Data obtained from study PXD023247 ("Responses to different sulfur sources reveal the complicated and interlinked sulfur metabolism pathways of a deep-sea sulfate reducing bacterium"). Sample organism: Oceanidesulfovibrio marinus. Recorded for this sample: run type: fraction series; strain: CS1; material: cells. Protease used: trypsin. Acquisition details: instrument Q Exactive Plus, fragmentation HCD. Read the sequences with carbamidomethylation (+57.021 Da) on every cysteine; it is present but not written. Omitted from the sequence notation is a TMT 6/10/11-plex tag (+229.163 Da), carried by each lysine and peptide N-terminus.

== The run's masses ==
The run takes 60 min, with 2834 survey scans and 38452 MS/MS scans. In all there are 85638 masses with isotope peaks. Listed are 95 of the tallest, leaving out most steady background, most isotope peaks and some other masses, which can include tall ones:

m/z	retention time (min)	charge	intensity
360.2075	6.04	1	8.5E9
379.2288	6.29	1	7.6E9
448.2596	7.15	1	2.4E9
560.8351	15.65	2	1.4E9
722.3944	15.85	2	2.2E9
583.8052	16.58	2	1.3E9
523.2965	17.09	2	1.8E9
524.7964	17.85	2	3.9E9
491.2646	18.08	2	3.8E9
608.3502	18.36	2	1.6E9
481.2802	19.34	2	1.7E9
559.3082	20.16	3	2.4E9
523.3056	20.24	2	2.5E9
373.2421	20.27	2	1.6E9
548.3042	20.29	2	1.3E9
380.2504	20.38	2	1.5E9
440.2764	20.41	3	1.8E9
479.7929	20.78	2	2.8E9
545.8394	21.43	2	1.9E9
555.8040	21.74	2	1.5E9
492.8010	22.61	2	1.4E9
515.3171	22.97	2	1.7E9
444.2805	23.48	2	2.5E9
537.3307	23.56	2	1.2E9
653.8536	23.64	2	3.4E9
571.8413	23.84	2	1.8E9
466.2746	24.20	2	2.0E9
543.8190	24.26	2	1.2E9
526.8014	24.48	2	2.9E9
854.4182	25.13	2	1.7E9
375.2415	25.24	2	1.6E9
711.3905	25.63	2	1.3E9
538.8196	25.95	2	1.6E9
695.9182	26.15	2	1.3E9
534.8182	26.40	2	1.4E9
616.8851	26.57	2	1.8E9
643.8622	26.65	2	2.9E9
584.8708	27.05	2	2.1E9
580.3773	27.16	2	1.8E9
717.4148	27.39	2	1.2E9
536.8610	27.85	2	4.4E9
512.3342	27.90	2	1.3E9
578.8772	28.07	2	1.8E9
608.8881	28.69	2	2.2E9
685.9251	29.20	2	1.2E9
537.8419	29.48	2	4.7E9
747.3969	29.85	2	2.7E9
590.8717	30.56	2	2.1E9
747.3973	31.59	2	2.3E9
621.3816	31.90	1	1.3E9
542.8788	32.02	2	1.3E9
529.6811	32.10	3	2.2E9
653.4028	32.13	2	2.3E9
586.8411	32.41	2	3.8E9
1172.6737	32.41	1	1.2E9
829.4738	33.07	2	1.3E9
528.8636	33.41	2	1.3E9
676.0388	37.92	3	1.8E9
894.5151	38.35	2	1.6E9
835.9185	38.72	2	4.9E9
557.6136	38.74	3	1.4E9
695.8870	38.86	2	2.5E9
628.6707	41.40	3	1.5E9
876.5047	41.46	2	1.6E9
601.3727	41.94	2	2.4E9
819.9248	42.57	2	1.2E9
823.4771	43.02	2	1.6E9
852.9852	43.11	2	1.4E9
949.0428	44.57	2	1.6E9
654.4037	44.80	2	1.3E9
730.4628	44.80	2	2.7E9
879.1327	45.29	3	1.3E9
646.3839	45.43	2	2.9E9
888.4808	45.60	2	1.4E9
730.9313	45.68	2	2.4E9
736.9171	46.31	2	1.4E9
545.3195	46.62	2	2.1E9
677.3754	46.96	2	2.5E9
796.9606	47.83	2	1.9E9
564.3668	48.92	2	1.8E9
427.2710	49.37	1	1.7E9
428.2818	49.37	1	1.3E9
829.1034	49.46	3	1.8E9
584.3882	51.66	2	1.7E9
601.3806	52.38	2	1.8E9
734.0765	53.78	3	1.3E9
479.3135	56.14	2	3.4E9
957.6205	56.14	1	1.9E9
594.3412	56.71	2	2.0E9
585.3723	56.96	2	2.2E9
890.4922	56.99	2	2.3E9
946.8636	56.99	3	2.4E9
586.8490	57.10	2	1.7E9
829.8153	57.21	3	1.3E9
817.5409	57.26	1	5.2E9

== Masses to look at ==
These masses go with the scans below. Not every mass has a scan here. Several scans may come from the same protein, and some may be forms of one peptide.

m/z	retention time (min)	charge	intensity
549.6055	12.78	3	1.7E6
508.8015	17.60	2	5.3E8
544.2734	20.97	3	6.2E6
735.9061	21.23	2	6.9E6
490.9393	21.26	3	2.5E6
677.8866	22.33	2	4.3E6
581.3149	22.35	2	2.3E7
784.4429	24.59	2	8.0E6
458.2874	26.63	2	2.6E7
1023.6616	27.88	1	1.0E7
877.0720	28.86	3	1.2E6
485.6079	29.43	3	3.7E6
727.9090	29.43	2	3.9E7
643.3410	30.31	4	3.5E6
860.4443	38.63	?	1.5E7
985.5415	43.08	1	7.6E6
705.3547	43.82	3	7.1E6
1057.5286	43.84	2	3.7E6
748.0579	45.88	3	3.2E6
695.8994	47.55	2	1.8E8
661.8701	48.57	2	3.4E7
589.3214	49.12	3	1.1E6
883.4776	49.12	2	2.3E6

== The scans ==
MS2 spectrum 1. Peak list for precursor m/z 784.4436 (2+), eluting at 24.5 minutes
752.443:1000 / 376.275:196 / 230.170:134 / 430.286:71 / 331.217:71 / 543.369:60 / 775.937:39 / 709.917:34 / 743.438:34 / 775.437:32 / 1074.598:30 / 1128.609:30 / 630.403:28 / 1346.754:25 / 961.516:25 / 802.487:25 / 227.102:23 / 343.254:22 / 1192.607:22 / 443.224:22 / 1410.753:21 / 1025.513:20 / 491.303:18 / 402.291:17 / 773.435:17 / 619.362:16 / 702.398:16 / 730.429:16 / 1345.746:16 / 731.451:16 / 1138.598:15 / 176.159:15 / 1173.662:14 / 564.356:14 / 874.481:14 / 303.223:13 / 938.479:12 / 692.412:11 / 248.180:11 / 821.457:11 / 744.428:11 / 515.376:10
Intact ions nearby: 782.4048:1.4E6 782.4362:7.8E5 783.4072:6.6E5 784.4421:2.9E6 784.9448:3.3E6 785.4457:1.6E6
Annotation: 376.28 is y1, 491.30 is y2, 619.36 is y3, 938.48 is y6, 1025.51 is y7, 1138.60 is y8, 331.22 is b1, 430.29 is b2, 543.37 is b3, 630.40 is b4, 731.45 is b5, 802.49 is b6, 1192.61 is b9, 702.40 is y4-CH4SO, 773.44 is y5-CH4SO, 874.48 is y6-CH4SO, 961.52 is y7-CH4SO, 1074.60 is y8-CH4SO, 1173.66 is y9-CH4SO, 1128.61 is b9-CH4SO, 303.22 is a1, 402.29 is a2, 515.38 is a3, 752.44 is p-CH4SO++, 775.44 is p-H2O++, 230.17 is whole tag, 775.94 is p-H2O++ M+1
ID: TVLSTAM(+15.99)QDK (0.99)
Protein: Chemotaxis protein (DQK91_12130, A0A6P1ZGZ8)

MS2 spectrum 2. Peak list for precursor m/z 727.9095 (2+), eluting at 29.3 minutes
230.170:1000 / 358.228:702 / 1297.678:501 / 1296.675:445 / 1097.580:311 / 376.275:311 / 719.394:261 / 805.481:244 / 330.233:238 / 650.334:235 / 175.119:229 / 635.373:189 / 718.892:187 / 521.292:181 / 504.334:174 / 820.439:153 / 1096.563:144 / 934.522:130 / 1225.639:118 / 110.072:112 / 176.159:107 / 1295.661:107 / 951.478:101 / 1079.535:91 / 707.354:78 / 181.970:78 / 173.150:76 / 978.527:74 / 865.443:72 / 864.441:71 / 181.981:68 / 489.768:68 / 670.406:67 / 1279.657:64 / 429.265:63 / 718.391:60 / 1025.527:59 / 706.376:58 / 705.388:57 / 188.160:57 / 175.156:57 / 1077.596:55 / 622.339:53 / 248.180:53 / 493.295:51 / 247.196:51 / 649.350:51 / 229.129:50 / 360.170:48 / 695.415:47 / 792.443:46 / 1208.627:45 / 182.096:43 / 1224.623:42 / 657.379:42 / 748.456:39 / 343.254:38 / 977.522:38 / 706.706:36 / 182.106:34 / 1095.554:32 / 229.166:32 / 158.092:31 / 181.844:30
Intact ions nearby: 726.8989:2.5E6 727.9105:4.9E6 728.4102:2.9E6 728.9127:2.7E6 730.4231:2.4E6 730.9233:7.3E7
Annotation: 376.28 is y1, 504.33 is y2, 635.37 is y3, 748.46 is y4, 805.48 is y5, 934.52 is y6, 1097.58 is y7, 358.23 is b1, 521.29 is b2, 650.33 is b3, 707.35 is b4, 820.44 is b5, 951.48 is b6, 1079.54 is b7, 330.23 is a1, 493.30 is a2, 622.34 is a3, 792.44 is a5, 719.39 is p-NH3++, 230.17 is whole tag
ID: QYEGLMQK (0.99)
Protein: Protein translocase subunit SecY (secY, A0A6P1ZH25)

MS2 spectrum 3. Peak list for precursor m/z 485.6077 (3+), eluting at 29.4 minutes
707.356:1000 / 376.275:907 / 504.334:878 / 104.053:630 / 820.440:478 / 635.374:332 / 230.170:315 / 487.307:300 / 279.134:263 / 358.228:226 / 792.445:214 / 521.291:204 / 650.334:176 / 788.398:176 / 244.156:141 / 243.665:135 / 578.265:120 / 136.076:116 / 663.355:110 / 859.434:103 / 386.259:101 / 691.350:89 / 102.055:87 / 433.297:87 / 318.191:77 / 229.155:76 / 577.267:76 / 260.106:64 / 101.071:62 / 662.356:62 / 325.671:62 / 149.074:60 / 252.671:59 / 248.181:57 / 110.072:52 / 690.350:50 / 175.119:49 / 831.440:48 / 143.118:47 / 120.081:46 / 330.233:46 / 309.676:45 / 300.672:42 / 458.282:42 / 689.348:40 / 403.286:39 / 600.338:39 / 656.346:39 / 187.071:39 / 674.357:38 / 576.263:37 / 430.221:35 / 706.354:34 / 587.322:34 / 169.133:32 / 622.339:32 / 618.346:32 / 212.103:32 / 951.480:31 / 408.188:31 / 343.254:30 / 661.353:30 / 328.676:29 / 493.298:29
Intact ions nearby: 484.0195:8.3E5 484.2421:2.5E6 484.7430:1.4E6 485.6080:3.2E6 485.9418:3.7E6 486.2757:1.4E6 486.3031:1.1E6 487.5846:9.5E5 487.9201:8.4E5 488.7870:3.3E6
The same neutral mass as scan 2, in a different charge state and at about the same time. Shared peaks include scan 2's b2, b3, b4, b5, b6, y1, y2 and y3.
Annotation: 376.28 is y1, 504.33 is y2, 252.67 is y2++, 635.37 is y3, 318.19 is y3++, 358.23 is b1, 521.29 is b2, 650.33 is b3, 707.36 is b4, 820.44 is b5, 951.48 is b6, 487.31 is y2-NH3, 244.16 is y2-NH3++, 618.35 is y3-NH3, 309.68 is y3-NH3++, 689.35 is b4-H2O, 330.23 is a1, 493.30 is a2, 622.34 is a3, 792.45 is a5, 187.07 is internal EG, 260.11 is internal MQ, 101.07 is immonium Q, 102.06 is immonium E, 104.05 is immonium M, 136.08 is immonium Y, 230.17 is whole tag
ID: QYEGLMQK (0.99)
Protein: Protein translocase subunit SecY (secY, A0A6P1ZH25)

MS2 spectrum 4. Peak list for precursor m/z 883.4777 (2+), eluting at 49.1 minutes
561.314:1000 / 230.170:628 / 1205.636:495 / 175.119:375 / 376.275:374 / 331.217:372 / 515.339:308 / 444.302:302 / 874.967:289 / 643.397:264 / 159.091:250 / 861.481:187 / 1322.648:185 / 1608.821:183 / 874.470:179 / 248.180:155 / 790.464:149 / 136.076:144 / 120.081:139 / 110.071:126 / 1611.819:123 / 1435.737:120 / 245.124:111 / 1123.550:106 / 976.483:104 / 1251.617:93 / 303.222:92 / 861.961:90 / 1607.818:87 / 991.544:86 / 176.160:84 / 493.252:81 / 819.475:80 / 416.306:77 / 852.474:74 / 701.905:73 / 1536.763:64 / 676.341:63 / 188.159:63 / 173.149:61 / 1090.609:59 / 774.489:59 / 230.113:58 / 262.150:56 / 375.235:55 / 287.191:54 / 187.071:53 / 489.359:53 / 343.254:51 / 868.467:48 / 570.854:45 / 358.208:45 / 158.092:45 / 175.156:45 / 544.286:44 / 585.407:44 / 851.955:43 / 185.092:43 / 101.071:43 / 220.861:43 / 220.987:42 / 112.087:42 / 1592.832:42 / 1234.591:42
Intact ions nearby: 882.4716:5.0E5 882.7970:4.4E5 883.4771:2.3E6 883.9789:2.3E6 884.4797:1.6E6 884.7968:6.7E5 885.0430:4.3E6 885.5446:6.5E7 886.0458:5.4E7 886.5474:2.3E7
Annotation: 175.12 is y1, 262.15 is y2, 375.24 is y3, 561.31 is y4, 676.34 is y5, 976.48 is y8, 1123.55 is y9, 1251.62 is y10, 1322.65 is y11, 1435.74 is y12, 331.22 is b1, 444.30 is b2, 515.34 is b3, 643.40 is b4, 790.46 is b5, 991.54 is b7, 1090.61 is b8, 1205.64 is b9, 158.09 is y1-NH3, 245.12 is y2-NH3, 358.21 is y3-NH3, 544.29 is y4-NH3, 1234.59 is y10-NH3, 303.22 is a1, 416.31 is a2, 874.47 is p-H2O++, 874.97 is p-NH3++, 101.07 is immonium Q, 112.09 is immonium R-NH3, 120.08 is immonium F, 159.09 is immonium W, 230.17 is whole tag
ID: TLAQFSNVDWLSR (0.99)
Protein: Protein translocase subunit SecY (secY, A0A6P1ZH25)

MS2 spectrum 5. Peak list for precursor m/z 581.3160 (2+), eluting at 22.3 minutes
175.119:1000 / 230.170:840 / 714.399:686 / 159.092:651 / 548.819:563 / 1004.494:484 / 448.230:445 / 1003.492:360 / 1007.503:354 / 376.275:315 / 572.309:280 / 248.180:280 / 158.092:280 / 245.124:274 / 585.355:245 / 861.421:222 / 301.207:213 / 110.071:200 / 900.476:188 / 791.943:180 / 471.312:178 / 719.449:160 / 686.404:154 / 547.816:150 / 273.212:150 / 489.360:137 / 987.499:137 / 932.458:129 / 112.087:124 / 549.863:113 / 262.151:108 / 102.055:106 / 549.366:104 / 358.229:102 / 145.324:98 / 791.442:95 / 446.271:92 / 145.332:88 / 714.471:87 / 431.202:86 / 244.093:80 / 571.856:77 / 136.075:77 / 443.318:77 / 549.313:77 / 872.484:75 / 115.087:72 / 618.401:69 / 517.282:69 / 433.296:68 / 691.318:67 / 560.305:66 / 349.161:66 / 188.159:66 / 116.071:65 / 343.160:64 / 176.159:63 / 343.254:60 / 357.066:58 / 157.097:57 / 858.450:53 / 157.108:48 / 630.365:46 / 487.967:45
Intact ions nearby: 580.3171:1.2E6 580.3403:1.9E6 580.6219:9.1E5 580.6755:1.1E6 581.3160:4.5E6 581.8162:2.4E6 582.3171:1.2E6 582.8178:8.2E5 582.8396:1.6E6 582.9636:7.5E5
Annotation: 175.12 is y1, 262.15 is y2, 448.23 is y3, 691.32 is y5, 861.42 is y7, 301.21 is b1, 358.23 is b2, 471.31 is b3, 585.36 is b4, 714.40 is b5, 900.48 is b6, 157.11 is y1-H2O, 158.09 is y1-NH3, 245.12 is y2-NH3, 431.20 is y3-NH3, 273.21 is a1, 443.32 is a3, 686.40 is a5, 872.48 is a6, 572.31 is p-H2O++, 244.09 is internal NE, 102.06 is immonium E, 112.09 is immonium R-NH3, 159.09 is immonium W, 230.17 is whole tag
ID: AGINEWSR (0.99)
Protein: Acyl-CoA thioesterase (DQK91_00450, A0A6P1ZM70)

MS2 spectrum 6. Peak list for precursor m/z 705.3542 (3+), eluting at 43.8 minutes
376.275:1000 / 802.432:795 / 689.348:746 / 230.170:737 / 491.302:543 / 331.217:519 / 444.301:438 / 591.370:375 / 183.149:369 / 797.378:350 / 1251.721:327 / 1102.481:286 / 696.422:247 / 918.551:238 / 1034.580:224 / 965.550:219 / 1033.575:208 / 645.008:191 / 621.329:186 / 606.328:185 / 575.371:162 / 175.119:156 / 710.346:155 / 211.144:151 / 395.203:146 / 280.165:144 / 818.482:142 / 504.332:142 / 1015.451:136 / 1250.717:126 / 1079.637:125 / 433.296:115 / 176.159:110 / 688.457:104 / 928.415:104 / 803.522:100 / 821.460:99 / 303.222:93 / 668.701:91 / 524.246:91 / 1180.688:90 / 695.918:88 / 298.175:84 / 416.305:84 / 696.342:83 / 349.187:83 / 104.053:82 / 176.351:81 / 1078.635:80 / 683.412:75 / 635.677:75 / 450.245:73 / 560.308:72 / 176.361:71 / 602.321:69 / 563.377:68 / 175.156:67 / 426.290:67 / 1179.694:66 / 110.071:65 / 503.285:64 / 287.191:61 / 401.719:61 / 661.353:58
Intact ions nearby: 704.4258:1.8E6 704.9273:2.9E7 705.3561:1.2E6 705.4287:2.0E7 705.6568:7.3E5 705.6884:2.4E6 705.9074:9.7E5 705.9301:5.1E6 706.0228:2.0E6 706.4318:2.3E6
Annotation: 175.12 is y1, 395.20 is y3, 524.25 is y4, 710.35 is y6, 797.38 is y7, 928.42 is y8, 1015.45 is y9, 1102.48 is y10, 503.29 is b3, 560.31 is b4, 689.35 is b5, 802.43 is b6, 661.35 is a5, 280.17 is internal PIS-H2O, 298.18 is internal PIS, 104.05 is immonium M, 230.17 is whole tag
ID: MAAGELPISSMSSVEYGR (0.99)
Protein: Chorismate dehydratase (mqnA, A0ABX6NH79)
Probable co-eluting peptide: TIFIVDDK (2+, m/z 704.93): 376.28 is y1, 444.30 is b2, 491.30 is y2, 591.37 is b3, 606.33 is y3, 803.52 is b5, 818.48 is y5, 918.55 is b6, 965.55 is y6, 1033.58 is b7, 1078.64 is y7

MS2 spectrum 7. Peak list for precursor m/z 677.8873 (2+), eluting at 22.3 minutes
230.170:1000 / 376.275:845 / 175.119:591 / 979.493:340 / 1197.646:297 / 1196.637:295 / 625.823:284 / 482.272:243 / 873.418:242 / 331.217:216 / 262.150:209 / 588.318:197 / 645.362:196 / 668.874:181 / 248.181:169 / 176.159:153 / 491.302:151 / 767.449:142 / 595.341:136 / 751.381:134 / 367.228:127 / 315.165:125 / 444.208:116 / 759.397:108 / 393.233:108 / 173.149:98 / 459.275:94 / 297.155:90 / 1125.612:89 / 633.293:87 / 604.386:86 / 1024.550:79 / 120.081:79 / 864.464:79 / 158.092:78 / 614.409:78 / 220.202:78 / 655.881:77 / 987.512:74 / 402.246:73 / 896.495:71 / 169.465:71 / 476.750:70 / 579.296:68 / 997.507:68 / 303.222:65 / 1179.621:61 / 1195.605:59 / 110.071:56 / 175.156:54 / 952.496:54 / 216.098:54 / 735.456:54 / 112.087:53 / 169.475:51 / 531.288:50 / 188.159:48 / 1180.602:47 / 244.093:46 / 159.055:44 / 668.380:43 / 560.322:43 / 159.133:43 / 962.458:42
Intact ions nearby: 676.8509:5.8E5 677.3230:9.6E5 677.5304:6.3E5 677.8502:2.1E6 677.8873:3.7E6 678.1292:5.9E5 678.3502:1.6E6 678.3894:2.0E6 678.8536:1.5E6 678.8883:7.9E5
Annotation: 376.28 is y1, 491.30 is y2, 604.39 is y3, 767.45 is y4, 896.50 is y5, 1024.55 is y6, 331.22 is b1, 459.28 is b2, 588.32 is b3, 751.38 is b4, 864.46 is b5, 979.49 is b6, 962.46 is b6-NH3, 303.22 is a1, 560.32 is a3, 668.87 is p-H2O++, 230.17 is whole tag
ID: TQEYIDK (0.99)
Protein: Protein translocase subunit SecY (secY, A0A6P1ZH25)

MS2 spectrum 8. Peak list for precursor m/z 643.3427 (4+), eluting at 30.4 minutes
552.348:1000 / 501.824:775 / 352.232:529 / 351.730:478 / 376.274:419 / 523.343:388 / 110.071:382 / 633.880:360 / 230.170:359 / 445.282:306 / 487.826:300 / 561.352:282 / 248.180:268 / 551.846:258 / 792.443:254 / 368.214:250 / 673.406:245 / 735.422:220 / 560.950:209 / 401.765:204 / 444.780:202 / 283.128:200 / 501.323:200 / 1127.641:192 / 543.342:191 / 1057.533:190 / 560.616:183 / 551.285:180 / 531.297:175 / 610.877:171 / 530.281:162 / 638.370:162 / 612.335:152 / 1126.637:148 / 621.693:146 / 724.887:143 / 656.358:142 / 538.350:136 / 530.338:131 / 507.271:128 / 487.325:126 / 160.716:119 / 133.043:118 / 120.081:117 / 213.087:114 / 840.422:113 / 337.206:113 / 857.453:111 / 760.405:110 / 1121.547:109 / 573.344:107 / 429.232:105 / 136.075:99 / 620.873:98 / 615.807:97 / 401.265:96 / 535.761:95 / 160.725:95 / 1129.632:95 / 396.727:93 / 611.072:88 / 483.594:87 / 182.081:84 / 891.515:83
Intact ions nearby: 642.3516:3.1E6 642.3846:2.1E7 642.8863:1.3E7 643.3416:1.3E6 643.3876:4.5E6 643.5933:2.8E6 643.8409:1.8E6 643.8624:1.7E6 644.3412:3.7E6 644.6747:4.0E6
Annotation: 376.27 is y1, 523.34 is y2, 638.37 is y3, 735.42 is y4, 368.21 is y4++, 792.44 is y5, 396.73 is y5++, 891.52 is y6, 573.34 is b3, 656.36 is b10++, 724.89 is b11++, 483.59 is b11+++, 760.41 is b12++, 507.27 is b12+++, 840.42 is b13++, 560.62 is b13+++, 857.45 is p+++, 110.07 is immonium H, 120.08 is immonium F, 133.04 is immonium C(cam), 230.17 is whole tag, 560.95 is b13+++ M+1
ID: TELLTTGHTQHACVGPDFK (0.99)
Protein: Acyl-CoA thioesterase (DQK91_00450, A0A6P1ZM70)

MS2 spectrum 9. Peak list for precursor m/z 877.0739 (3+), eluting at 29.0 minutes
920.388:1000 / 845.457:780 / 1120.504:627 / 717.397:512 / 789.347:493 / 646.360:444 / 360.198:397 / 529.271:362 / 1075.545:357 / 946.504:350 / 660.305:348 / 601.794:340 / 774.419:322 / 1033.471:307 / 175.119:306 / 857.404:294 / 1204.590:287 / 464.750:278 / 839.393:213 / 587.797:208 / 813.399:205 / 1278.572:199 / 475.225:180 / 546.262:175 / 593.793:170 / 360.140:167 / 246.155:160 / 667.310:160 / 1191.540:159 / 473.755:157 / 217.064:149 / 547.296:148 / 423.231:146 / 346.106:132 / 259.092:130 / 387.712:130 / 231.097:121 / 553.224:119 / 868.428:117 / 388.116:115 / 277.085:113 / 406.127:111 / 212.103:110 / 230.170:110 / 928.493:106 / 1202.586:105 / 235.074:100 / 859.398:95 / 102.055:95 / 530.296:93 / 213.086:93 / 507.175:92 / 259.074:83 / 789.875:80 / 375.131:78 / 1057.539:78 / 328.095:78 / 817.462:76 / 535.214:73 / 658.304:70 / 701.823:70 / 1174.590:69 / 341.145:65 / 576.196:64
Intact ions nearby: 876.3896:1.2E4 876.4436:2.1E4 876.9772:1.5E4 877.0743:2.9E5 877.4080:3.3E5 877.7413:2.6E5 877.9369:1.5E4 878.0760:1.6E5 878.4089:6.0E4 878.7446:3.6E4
Annotation: 175.12 is y1, 246.16 is y2, 360.20 is y3, 475.23 is y4, 546.26 is y5, 660.31 is y6, 789.35 is y7, 920.39 is y8, 1033.47 is y9, 1120.50 is y10, 1191.54 is y11, 1278.57 is y12, 547.30 is b3, 646.36 is b4, 717.40 is b5, 774.42 is b6, 845.46 is b7, 946.50 is b8, 1075.55 is b9, 928.49 is b8-H2O, 1057.54 is b9-H2O, 817.46 is a7, 213.09 is internal TQ(+0.98)-H2O, 217.06 is internal M(+15.99)S-H2O, 231.10 is internal TQ(+0.98), 235.07 is internal M(+15.99)S, 375.13 is internal MEN, 102.06 is immonium E, 230.17 is whole tag
ID: TSEVAGATQ(+0.98)QM(+15.99)SASIMENADNAR picked at isotope +1 (0.90)
Protein: Chemotaxis protein (DQK91_12130, A0A6P1ZGZ8)

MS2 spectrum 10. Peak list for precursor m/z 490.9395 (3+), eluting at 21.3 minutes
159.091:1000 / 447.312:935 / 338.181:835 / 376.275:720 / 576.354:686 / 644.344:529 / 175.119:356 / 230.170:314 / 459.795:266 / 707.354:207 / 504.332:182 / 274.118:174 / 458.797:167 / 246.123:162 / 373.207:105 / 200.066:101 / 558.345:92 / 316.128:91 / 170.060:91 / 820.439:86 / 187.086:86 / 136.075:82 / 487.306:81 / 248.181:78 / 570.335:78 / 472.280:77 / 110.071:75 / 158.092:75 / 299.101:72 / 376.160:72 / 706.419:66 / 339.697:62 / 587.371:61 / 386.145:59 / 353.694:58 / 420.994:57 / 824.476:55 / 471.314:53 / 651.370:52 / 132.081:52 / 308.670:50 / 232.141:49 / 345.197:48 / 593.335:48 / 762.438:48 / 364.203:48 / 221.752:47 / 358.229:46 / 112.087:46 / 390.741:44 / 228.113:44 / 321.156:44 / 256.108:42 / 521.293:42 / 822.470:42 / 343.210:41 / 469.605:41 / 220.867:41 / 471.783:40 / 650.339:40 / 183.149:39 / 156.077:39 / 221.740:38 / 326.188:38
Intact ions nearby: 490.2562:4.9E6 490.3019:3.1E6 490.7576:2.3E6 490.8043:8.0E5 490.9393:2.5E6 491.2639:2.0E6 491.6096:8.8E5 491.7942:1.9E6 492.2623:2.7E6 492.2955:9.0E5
Compared with scan 2, the neutral mass is about 15.99 Da heavier. Shared peaks include scan 2's b1, b2, b3, b4, b5, y1 and y2. Moved by the same mass: scan 2's y3 to 651.37.
Annotation: 376.28 is y1, 504.33 is y2, 651.37 is y3, 326.19 is y3++, 358.23 is b1, 521.29 is b2, 650.34 is b3, 707.35 is b4, 820.44 is b5, 487.31 is y2-NH3, 587.37 is y3-CH4SO, 469.61 is p-CH4SO+++, 136.08 is immonium Y, 230.17 is whole tag
ID: QYEGLM(+15.99)QK (0.99)
Protein: Protein translocase subunit SecY (secY, A0A6P1ZH25)

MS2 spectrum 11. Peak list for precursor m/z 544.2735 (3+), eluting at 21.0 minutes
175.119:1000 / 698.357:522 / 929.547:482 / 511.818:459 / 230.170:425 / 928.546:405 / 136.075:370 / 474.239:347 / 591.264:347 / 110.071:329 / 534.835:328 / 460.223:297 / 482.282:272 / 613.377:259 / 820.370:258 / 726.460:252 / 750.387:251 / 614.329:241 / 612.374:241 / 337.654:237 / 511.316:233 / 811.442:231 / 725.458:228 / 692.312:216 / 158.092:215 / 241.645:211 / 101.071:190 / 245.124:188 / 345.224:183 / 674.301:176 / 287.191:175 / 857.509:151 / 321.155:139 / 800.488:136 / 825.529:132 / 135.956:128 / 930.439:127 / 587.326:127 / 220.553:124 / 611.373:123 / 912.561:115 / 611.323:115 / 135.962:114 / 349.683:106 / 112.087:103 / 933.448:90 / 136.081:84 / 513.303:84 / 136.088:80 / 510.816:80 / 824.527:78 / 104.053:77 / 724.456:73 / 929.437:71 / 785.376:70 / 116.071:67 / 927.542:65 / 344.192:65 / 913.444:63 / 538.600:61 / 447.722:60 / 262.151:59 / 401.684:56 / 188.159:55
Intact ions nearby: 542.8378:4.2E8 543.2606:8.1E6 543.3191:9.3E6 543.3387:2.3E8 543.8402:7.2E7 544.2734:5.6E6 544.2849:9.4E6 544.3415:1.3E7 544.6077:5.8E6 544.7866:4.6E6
Annotation: 175.12 is y1, 345.22 is y3, 482.28 is y4, 241.65 is y4++, 611.32 is y5, 698.36 is y6, 349.68 is y6++, 811.44 is y7, 460.22 is b2, 591.26 is b3, 692.31 is b4, 820.37 is b5, 933.45 is b6, 158.09 is y1-NH3, 674.30 is b4-H2O, 538.60 is p-NH3+++, 474.24 is internal MTQL, 101.07 is immonium Q, 104.05 is immonium M, 110.07 is immonium H, 112.09 is immonium R-NH3, 230.17 is whole tag
ID: DDMTQLSEHAVR (0.99)
Protein: Chemotaxis protein (DQK91_12130, A0A6P1ZGZ8)

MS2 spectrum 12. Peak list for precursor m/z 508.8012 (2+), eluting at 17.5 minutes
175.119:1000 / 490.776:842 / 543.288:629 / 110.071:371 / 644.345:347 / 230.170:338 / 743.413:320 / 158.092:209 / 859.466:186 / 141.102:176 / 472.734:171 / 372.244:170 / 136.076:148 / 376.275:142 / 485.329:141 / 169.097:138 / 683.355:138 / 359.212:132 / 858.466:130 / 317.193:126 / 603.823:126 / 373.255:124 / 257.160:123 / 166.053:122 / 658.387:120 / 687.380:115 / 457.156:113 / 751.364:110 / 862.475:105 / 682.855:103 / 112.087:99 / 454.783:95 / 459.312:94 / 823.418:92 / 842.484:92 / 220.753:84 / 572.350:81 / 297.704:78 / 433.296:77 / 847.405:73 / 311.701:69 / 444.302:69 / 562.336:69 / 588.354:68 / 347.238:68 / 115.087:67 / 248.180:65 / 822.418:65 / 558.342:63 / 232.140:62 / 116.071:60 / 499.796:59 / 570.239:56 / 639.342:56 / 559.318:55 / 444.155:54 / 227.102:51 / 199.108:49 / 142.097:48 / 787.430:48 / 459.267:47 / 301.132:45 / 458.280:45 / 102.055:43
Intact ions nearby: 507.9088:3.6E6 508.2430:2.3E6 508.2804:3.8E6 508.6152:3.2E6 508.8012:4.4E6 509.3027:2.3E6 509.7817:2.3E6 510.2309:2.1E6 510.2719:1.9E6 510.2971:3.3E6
Annotation: 175.12 is y1, 373.26 is y3, 559.32 is y5, 658.39 is y6, 359.21 is b1, 458.28 is b2, 644.35 is b4, 743.41 is b5, 842.48 is b6, 158.09 is y1-NH3, 257.16 is y2-NH3, 499.80 is p-H2O++, 102.06 is immonium E, 112.09 is immonium R-NH3, 230.17 is whole tag
ID: EVGEVVR (0.45)
Protein: Chemotaxis protein (DQK91_12130, A0A6P1ZGZ8), if the peptide is right

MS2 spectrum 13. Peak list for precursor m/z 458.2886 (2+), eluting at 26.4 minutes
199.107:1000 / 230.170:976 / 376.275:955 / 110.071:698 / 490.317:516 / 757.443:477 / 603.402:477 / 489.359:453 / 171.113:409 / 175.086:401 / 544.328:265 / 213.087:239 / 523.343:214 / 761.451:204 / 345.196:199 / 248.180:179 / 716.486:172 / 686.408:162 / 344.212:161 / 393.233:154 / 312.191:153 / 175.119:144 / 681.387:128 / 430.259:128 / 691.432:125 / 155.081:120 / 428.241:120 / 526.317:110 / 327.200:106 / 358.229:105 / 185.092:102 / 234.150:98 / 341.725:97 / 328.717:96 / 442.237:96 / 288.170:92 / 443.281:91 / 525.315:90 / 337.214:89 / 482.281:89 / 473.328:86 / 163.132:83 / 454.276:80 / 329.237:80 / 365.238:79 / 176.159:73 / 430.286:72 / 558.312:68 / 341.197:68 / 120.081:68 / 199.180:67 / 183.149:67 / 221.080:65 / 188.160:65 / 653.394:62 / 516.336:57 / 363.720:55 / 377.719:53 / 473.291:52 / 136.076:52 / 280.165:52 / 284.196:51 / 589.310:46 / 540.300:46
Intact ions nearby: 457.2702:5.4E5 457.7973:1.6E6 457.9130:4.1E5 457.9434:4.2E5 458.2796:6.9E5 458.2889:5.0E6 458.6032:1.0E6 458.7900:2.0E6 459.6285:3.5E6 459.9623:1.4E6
Annotation: none
ID: not identified

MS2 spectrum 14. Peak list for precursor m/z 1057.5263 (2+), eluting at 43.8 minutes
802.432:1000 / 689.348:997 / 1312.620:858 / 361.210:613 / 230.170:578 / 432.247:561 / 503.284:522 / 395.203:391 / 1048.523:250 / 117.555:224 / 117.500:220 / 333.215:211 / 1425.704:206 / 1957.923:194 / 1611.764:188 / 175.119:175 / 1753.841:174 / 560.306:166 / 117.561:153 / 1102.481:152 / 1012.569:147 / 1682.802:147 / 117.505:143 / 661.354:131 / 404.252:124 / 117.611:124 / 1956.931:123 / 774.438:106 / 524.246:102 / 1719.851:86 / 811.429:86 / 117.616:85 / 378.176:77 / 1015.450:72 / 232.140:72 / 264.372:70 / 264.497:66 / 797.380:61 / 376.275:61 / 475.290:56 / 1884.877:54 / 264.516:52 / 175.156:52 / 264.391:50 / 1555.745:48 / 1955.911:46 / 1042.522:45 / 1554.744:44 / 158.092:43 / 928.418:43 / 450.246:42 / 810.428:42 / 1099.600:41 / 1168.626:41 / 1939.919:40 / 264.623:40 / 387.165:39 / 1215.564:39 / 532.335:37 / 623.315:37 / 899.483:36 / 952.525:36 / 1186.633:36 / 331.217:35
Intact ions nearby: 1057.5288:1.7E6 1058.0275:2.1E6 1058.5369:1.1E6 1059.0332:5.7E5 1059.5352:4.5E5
The same neutral mass as scan 6, at another charge and at about the same time. Recurring here: scan 6's b6, y1, y3, y4, y7, y8, y9 and y10.
Annotation: 175.12 is y1, 232.14 is y2, 395.20 is y3, 524.25 is y4, 623.32 is y5, 797.38 is y7, 928.42 is y8, 1015.45 is y9, 1102.48 is y10, 1215.56 is y11, 1312.62 is y12, 1425.70 is y13, 1554.74 is y14, 1611.76 is y15, 1682.80 is y16, 1753.84 is y17, 361.21 is b1, 432.25 is b2, 503.28 is b3, 560.31 is b4, 689.35 is b5, 802.43 is b6, 899.48 is b7, 1012.57 is b8, 1099.60 is b9, 1186.63 is b10, 1719.85 is b15, 1939.92 is b17, 158.09 is y1-NH3, 378.18 is y3-NH3, 1168.63 is b10-H2O, 333.22 is a1, 404.25 is a2, 475.29 is a3, 661.35 is a5, 774.44 is a6, 1048.52 is p-H2O++, 230.17 is whole tag, 1555.75 is y14 M+1
ID: MAAGELPISSMSSVEYGR (0.99)
Protein: Chorismate dehydratase (mqnA, A0ABX6NH79)

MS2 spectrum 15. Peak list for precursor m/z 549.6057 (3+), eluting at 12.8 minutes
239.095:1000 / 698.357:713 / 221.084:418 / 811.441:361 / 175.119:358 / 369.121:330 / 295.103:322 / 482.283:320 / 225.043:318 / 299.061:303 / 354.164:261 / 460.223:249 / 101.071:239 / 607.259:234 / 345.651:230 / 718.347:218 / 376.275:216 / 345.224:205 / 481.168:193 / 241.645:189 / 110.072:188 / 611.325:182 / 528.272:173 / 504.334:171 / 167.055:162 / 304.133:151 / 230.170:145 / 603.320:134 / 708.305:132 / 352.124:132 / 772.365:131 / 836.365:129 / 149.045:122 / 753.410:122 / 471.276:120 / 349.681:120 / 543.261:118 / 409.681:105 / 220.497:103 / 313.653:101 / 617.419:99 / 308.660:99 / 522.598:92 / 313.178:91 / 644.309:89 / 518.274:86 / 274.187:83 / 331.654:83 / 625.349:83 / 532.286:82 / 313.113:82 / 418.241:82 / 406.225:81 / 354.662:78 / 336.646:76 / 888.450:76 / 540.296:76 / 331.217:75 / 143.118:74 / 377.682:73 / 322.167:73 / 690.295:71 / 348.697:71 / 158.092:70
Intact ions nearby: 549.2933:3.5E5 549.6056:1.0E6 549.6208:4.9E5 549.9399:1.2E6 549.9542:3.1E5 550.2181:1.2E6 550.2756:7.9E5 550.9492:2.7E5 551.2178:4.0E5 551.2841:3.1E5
Compared with scan 11, the neutral mass is about 16.00 Da heavier. The peaks in common include scan 11's y1, y3, y4, y4++, y5, y6, y6++ and y7. Moved by the same mass: scan 11's b3 to 607.26, b4 to 708.31, b5 to 836.37.
Annotation: 175.12 is y1, 274.19 is y2, 345.22 is y3, 482.28 is y4, 241.65 is y4++, 611.33 is y5, 698.36 is y6, 349.68 is y6++, 811.44 is y7, 406.23 is y7++, 460.22 is b2, 607.26 is b3, 708.31 is b4, 836.37 is b5, 158.09 is y1-NH3, 543.26 is b3-CH4SO, 644.31 is b4-CH4SO, 690.30 is b4-H2O, 772.37 is b5-CH4SO, 528.27 is p-CH4SO+++, 101.07 is immonium Q, 110.07 is immonium H, 230.17 is whole tag
ID: DDM(+15.99)TQLSEHAVR (0.99)
Protein: Chemotaxis protein (DQK91_12130, A0A6P1ZGZ8)

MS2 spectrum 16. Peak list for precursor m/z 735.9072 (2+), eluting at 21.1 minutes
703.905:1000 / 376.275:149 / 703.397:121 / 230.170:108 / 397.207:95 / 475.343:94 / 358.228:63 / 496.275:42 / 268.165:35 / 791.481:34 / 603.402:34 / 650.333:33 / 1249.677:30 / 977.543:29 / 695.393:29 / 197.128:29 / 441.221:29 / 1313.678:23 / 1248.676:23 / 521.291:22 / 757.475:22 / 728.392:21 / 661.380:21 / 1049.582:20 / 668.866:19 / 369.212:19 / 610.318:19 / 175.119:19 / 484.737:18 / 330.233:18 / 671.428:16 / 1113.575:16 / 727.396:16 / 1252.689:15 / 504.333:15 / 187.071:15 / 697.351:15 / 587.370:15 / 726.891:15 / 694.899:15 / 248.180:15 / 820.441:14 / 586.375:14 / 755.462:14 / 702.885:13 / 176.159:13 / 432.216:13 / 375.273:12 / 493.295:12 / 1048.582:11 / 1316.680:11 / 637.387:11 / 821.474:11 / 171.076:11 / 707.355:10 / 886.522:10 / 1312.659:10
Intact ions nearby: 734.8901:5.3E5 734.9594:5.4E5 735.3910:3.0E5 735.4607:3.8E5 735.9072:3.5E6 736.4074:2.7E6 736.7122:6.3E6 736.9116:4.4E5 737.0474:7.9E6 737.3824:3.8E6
The same neutral mass as scan 10, at another charge and at about the same time. Shared peaks include scan 10's b1, b2, b3, b4, b5, y1 and y2.
Annotation: 376.28 is y1, 504.33 is y2, 821.47 is y5, 1113.58 is y7, 358.23 is b1, 521.29 is b2, 650.33 is b3, 707.36 is b4, 820.44 is b5, 587.37 is y3-CH4SO, 757.48 is y5-CH4SO, 886.52 is y6-CH4SO, 1049.58 is y7-CH4SO, 330.23 is a1, 493.30 is a2, 703.91 is p-CH4SO++, 727.40 is p-NH3++, 230.17 is whole tag
ID: QYEGLM(+15.99)QK (0.99)
Protein: Protein translocase subunit SecY (secY, A0A6P1ZH25)

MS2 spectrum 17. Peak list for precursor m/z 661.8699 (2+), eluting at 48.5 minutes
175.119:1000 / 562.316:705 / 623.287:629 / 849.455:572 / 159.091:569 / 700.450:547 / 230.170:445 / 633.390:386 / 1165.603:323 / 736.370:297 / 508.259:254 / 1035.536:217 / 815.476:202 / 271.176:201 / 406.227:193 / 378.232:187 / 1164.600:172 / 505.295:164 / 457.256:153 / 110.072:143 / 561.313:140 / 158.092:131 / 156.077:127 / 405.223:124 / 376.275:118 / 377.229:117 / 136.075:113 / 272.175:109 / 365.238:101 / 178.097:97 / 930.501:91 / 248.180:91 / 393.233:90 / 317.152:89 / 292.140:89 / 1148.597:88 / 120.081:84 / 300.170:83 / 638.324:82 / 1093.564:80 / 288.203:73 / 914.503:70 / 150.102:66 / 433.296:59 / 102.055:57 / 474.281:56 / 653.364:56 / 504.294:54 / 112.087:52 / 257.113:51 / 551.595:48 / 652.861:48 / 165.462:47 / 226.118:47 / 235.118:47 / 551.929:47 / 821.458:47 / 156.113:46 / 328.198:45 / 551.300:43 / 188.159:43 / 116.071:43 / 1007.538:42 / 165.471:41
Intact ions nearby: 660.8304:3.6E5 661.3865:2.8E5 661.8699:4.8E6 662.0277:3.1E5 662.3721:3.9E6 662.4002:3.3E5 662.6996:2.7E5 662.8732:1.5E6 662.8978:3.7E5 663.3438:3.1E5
Annotation: 175.12 is y1, 288.20 is y2, 474.28 is y3, 700.45 is y5, 815.48 is y6, 930.50 is y7, 393.23 is b1, 508.26 is b2, 623.29 is b3, 736.37 is b4, 849.46 is b5, 1035.54 is b6, 158.09 is y1-NH3, 271.18 is y2-NH3, 457.26 is y3-NH3, 365.24 is a1, 821.46 is a5, 1007.54 is a6, 652.86 is p-H2O++, 272.18 is internal IW-CO, 300.17 is internal IW, 112.09 is immonium R-NH3, 136.08 is immonium Y, 159.09 is immonium W, 230.17 is whole tag, 653.36 is p-H2O++ M+1
ID: YDDLIWIR (0.99)
Protein: Acyl-CoA thioesterase (DQK91_00450, A0A6P1ZM70)

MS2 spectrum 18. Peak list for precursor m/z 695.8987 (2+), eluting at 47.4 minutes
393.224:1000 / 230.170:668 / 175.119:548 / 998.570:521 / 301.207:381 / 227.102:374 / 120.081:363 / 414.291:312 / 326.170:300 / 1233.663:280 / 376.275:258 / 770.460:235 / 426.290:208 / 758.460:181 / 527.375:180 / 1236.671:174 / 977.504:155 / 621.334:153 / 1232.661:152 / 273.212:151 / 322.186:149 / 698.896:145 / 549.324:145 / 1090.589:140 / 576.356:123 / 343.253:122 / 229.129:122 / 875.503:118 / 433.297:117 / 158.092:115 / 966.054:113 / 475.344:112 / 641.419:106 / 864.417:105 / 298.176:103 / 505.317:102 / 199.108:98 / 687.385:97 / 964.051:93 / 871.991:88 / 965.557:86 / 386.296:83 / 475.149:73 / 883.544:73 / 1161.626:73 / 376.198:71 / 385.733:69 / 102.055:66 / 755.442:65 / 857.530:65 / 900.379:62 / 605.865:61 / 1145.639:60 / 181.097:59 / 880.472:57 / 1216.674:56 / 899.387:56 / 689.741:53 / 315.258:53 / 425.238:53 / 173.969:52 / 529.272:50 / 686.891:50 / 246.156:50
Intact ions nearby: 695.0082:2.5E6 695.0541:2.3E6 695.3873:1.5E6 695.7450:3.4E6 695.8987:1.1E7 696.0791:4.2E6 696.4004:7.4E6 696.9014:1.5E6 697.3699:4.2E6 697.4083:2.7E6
Annotation: 175.12 is y1, 246.16 is y2, 393.22 is y3, 621.33 is y5, 864.42 is y7, 977.50 is y8, 1090.59 is y9, 301.21 is b1, 414.29 is b2, 527.38 is b3, 641.42 is b4, 770.46 is b5, 883.54 is b6, 998.57 is b7, 1145.64 is b8, 1216.67 is b9, 158.09 is y1-NH3, 229.13 is y2-NH3, 376.20 is y3-NH3, 273.21 is a1, 386.30 is a2, 686.89 is p-H2O++, 687.39 is p-NH3++, 102.06 is immonium E, 120.08 is immonium F, 230.17 is whole tag
ID: AILNELDFAR (0.99)
Protein: Chemotaxis protein (DQK91_12130, A0A6P1ZGZ8)

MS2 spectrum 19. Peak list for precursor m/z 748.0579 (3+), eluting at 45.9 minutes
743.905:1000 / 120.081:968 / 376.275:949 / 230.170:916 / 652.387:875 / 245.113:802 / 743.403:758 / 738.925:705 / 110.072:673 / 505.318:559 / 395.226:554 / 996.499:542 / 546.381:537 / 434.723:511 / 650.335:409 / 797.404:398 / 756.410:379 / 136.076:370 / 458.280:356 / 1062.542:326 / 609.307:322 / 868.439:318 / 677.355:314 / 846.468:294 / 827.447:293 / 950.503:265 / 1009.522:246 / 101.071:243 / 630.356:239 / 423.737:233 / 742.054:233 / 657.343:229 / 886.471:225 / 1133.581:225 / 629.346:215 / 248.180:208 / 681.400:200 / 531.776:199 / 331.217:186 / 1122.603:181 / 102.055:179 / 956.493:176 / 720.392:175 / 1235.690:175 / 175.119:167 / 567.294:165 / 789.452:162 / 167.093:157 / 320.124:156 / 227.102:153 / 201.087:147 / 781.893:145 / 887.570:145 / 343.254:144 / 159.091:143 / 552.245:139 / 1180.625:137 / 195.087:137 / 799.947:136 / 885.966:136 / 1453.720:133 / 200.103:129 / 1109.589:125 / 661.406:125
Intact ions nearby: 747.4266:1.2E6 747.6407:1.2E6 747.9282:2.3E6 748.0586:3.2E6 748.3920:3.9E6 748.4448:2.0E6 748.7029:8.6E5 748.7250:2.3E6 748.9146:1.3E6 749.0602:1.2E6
Annotation: 376.28 is y1, 505.32 is y2, 652.39 is y3, 789.45 is y4, 395.23 is y4++, 846.47 is y5, 423.74 is y5++, 1062.54 is y7, 531.78 is y7++, 1133.58 is y8, 567.29 is y8++, 331.22 is b1, 650.34 is b4, 797.40 is b5, 868.44 is b6, 996.50 is b7, 1109.59 is b8, 1180.63 is b9, 1453.72 is b12, 742.05 is p-H2O+++, 167.09 is internal GH-CO, 195.09 is internal GH, 200.10 is internal AQ, 320.12 is internal FGD, 101.07 is immonium Q, 102.06 is immonium E, 110.07 is immonium H, 120.08 is immonium F, 230.17 is whole tag
ID: TFGDFAQLASEGHFEK (0.99)
Protein: Chemotaxis protein (DQK91_12130, A0A6P1ZGZ8)

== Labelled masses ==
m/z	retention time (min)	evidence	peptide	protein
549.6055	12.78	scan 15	DDM(+15.99)TQLSEHAVR	Chemotaxis protein (A0A6P1ZGZ8)
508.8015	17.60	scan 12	EVGEVVR (only a guess)	Chemotaxis protein (A0A6P1ZGZ8), if the peptide is right
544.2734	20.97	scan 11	DDMTQLSEHAVR	Chemotaxis protein (A0A6P1ZGZ8)
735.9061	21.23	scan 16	QYEGLM(+15.99)QK	secY
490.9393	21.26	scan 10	QYEGLM(+15.99)QK	secY
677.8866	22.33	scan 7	TQEYIDK	secY
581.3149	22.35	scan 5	AGINEWSR	Acyl-CoA thioesterase (A0A6P1ZM70)
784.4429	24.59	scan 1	TVLSTAM(+15.99)QDK	Chemotaxis protein (A0A6P1ZGZ8)
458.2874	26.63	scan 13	unknown	-
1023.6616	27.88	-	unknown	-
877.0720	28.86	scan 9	TSEVAGATQ(+0.98)QM(+15.99)SASIMENADNAR picked at isotope +1	Chemotaxis protein (A0A6P1ZGZ8)
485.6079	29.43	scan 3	QYEGLMQK	secY
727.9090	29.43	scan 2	QYEGLMQK	secY
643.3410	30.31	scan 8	TELLTTGHTQHACVGPDFK	Acyl-CoA thioesterase (A0A6P1ZM70)
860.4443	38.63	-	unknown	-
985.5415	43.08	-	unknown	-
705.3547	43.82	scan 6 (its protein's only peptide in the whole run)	MAAGELPISSMSSVEYGR	mqnA (rests on one peptide)
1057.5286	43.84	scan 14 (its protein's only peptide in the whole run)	MAAGELPISSMSSVEYGR	mqnA (rests on one peptide)
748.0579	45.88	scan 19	TFGDFAQLASEGHFEK	Chemotaxis protein (A0A6P1ZGZ8)
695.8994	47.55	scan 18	AILNELDFAR	Chemotaxis protein (A0A6P1ZGZ8)
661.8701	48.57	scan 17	YDDLIWIR	Acyl-CoA thioesterase (A0A6P1ZM70)
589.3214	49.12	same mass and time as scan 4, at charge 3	TLAQFSNVDWLSR	secY
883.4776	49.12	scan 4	TLAQFSNVDWLSR	secY

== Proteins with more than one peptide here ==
- Scans 1, 9, 11, 15, 18 and 19: 5 peptides of Chemotaxis protein (DQK91_12130, A0A6P1ZGZ8). These scans cover residues 8-23, 44-53, 109-118, 218-240 and 279-290 of its 482 residues. Scan 12 may belong here too.
- Scans 2, 3, 4, 7, 10 and 16: 3 peptides of Protein translocase subunit SecY (secY, A0A6P1ZH25). These scans cover residues 288-300, 357-363 and 423-430 of its 436 residues.
- Scans 5, 8 and 17: 3 peptides of Acyl-CoA thioesterase (DQK91_00450, A0A6P1ZM70). These scans cover residues 79-94 and 109-127 of its 142 residues.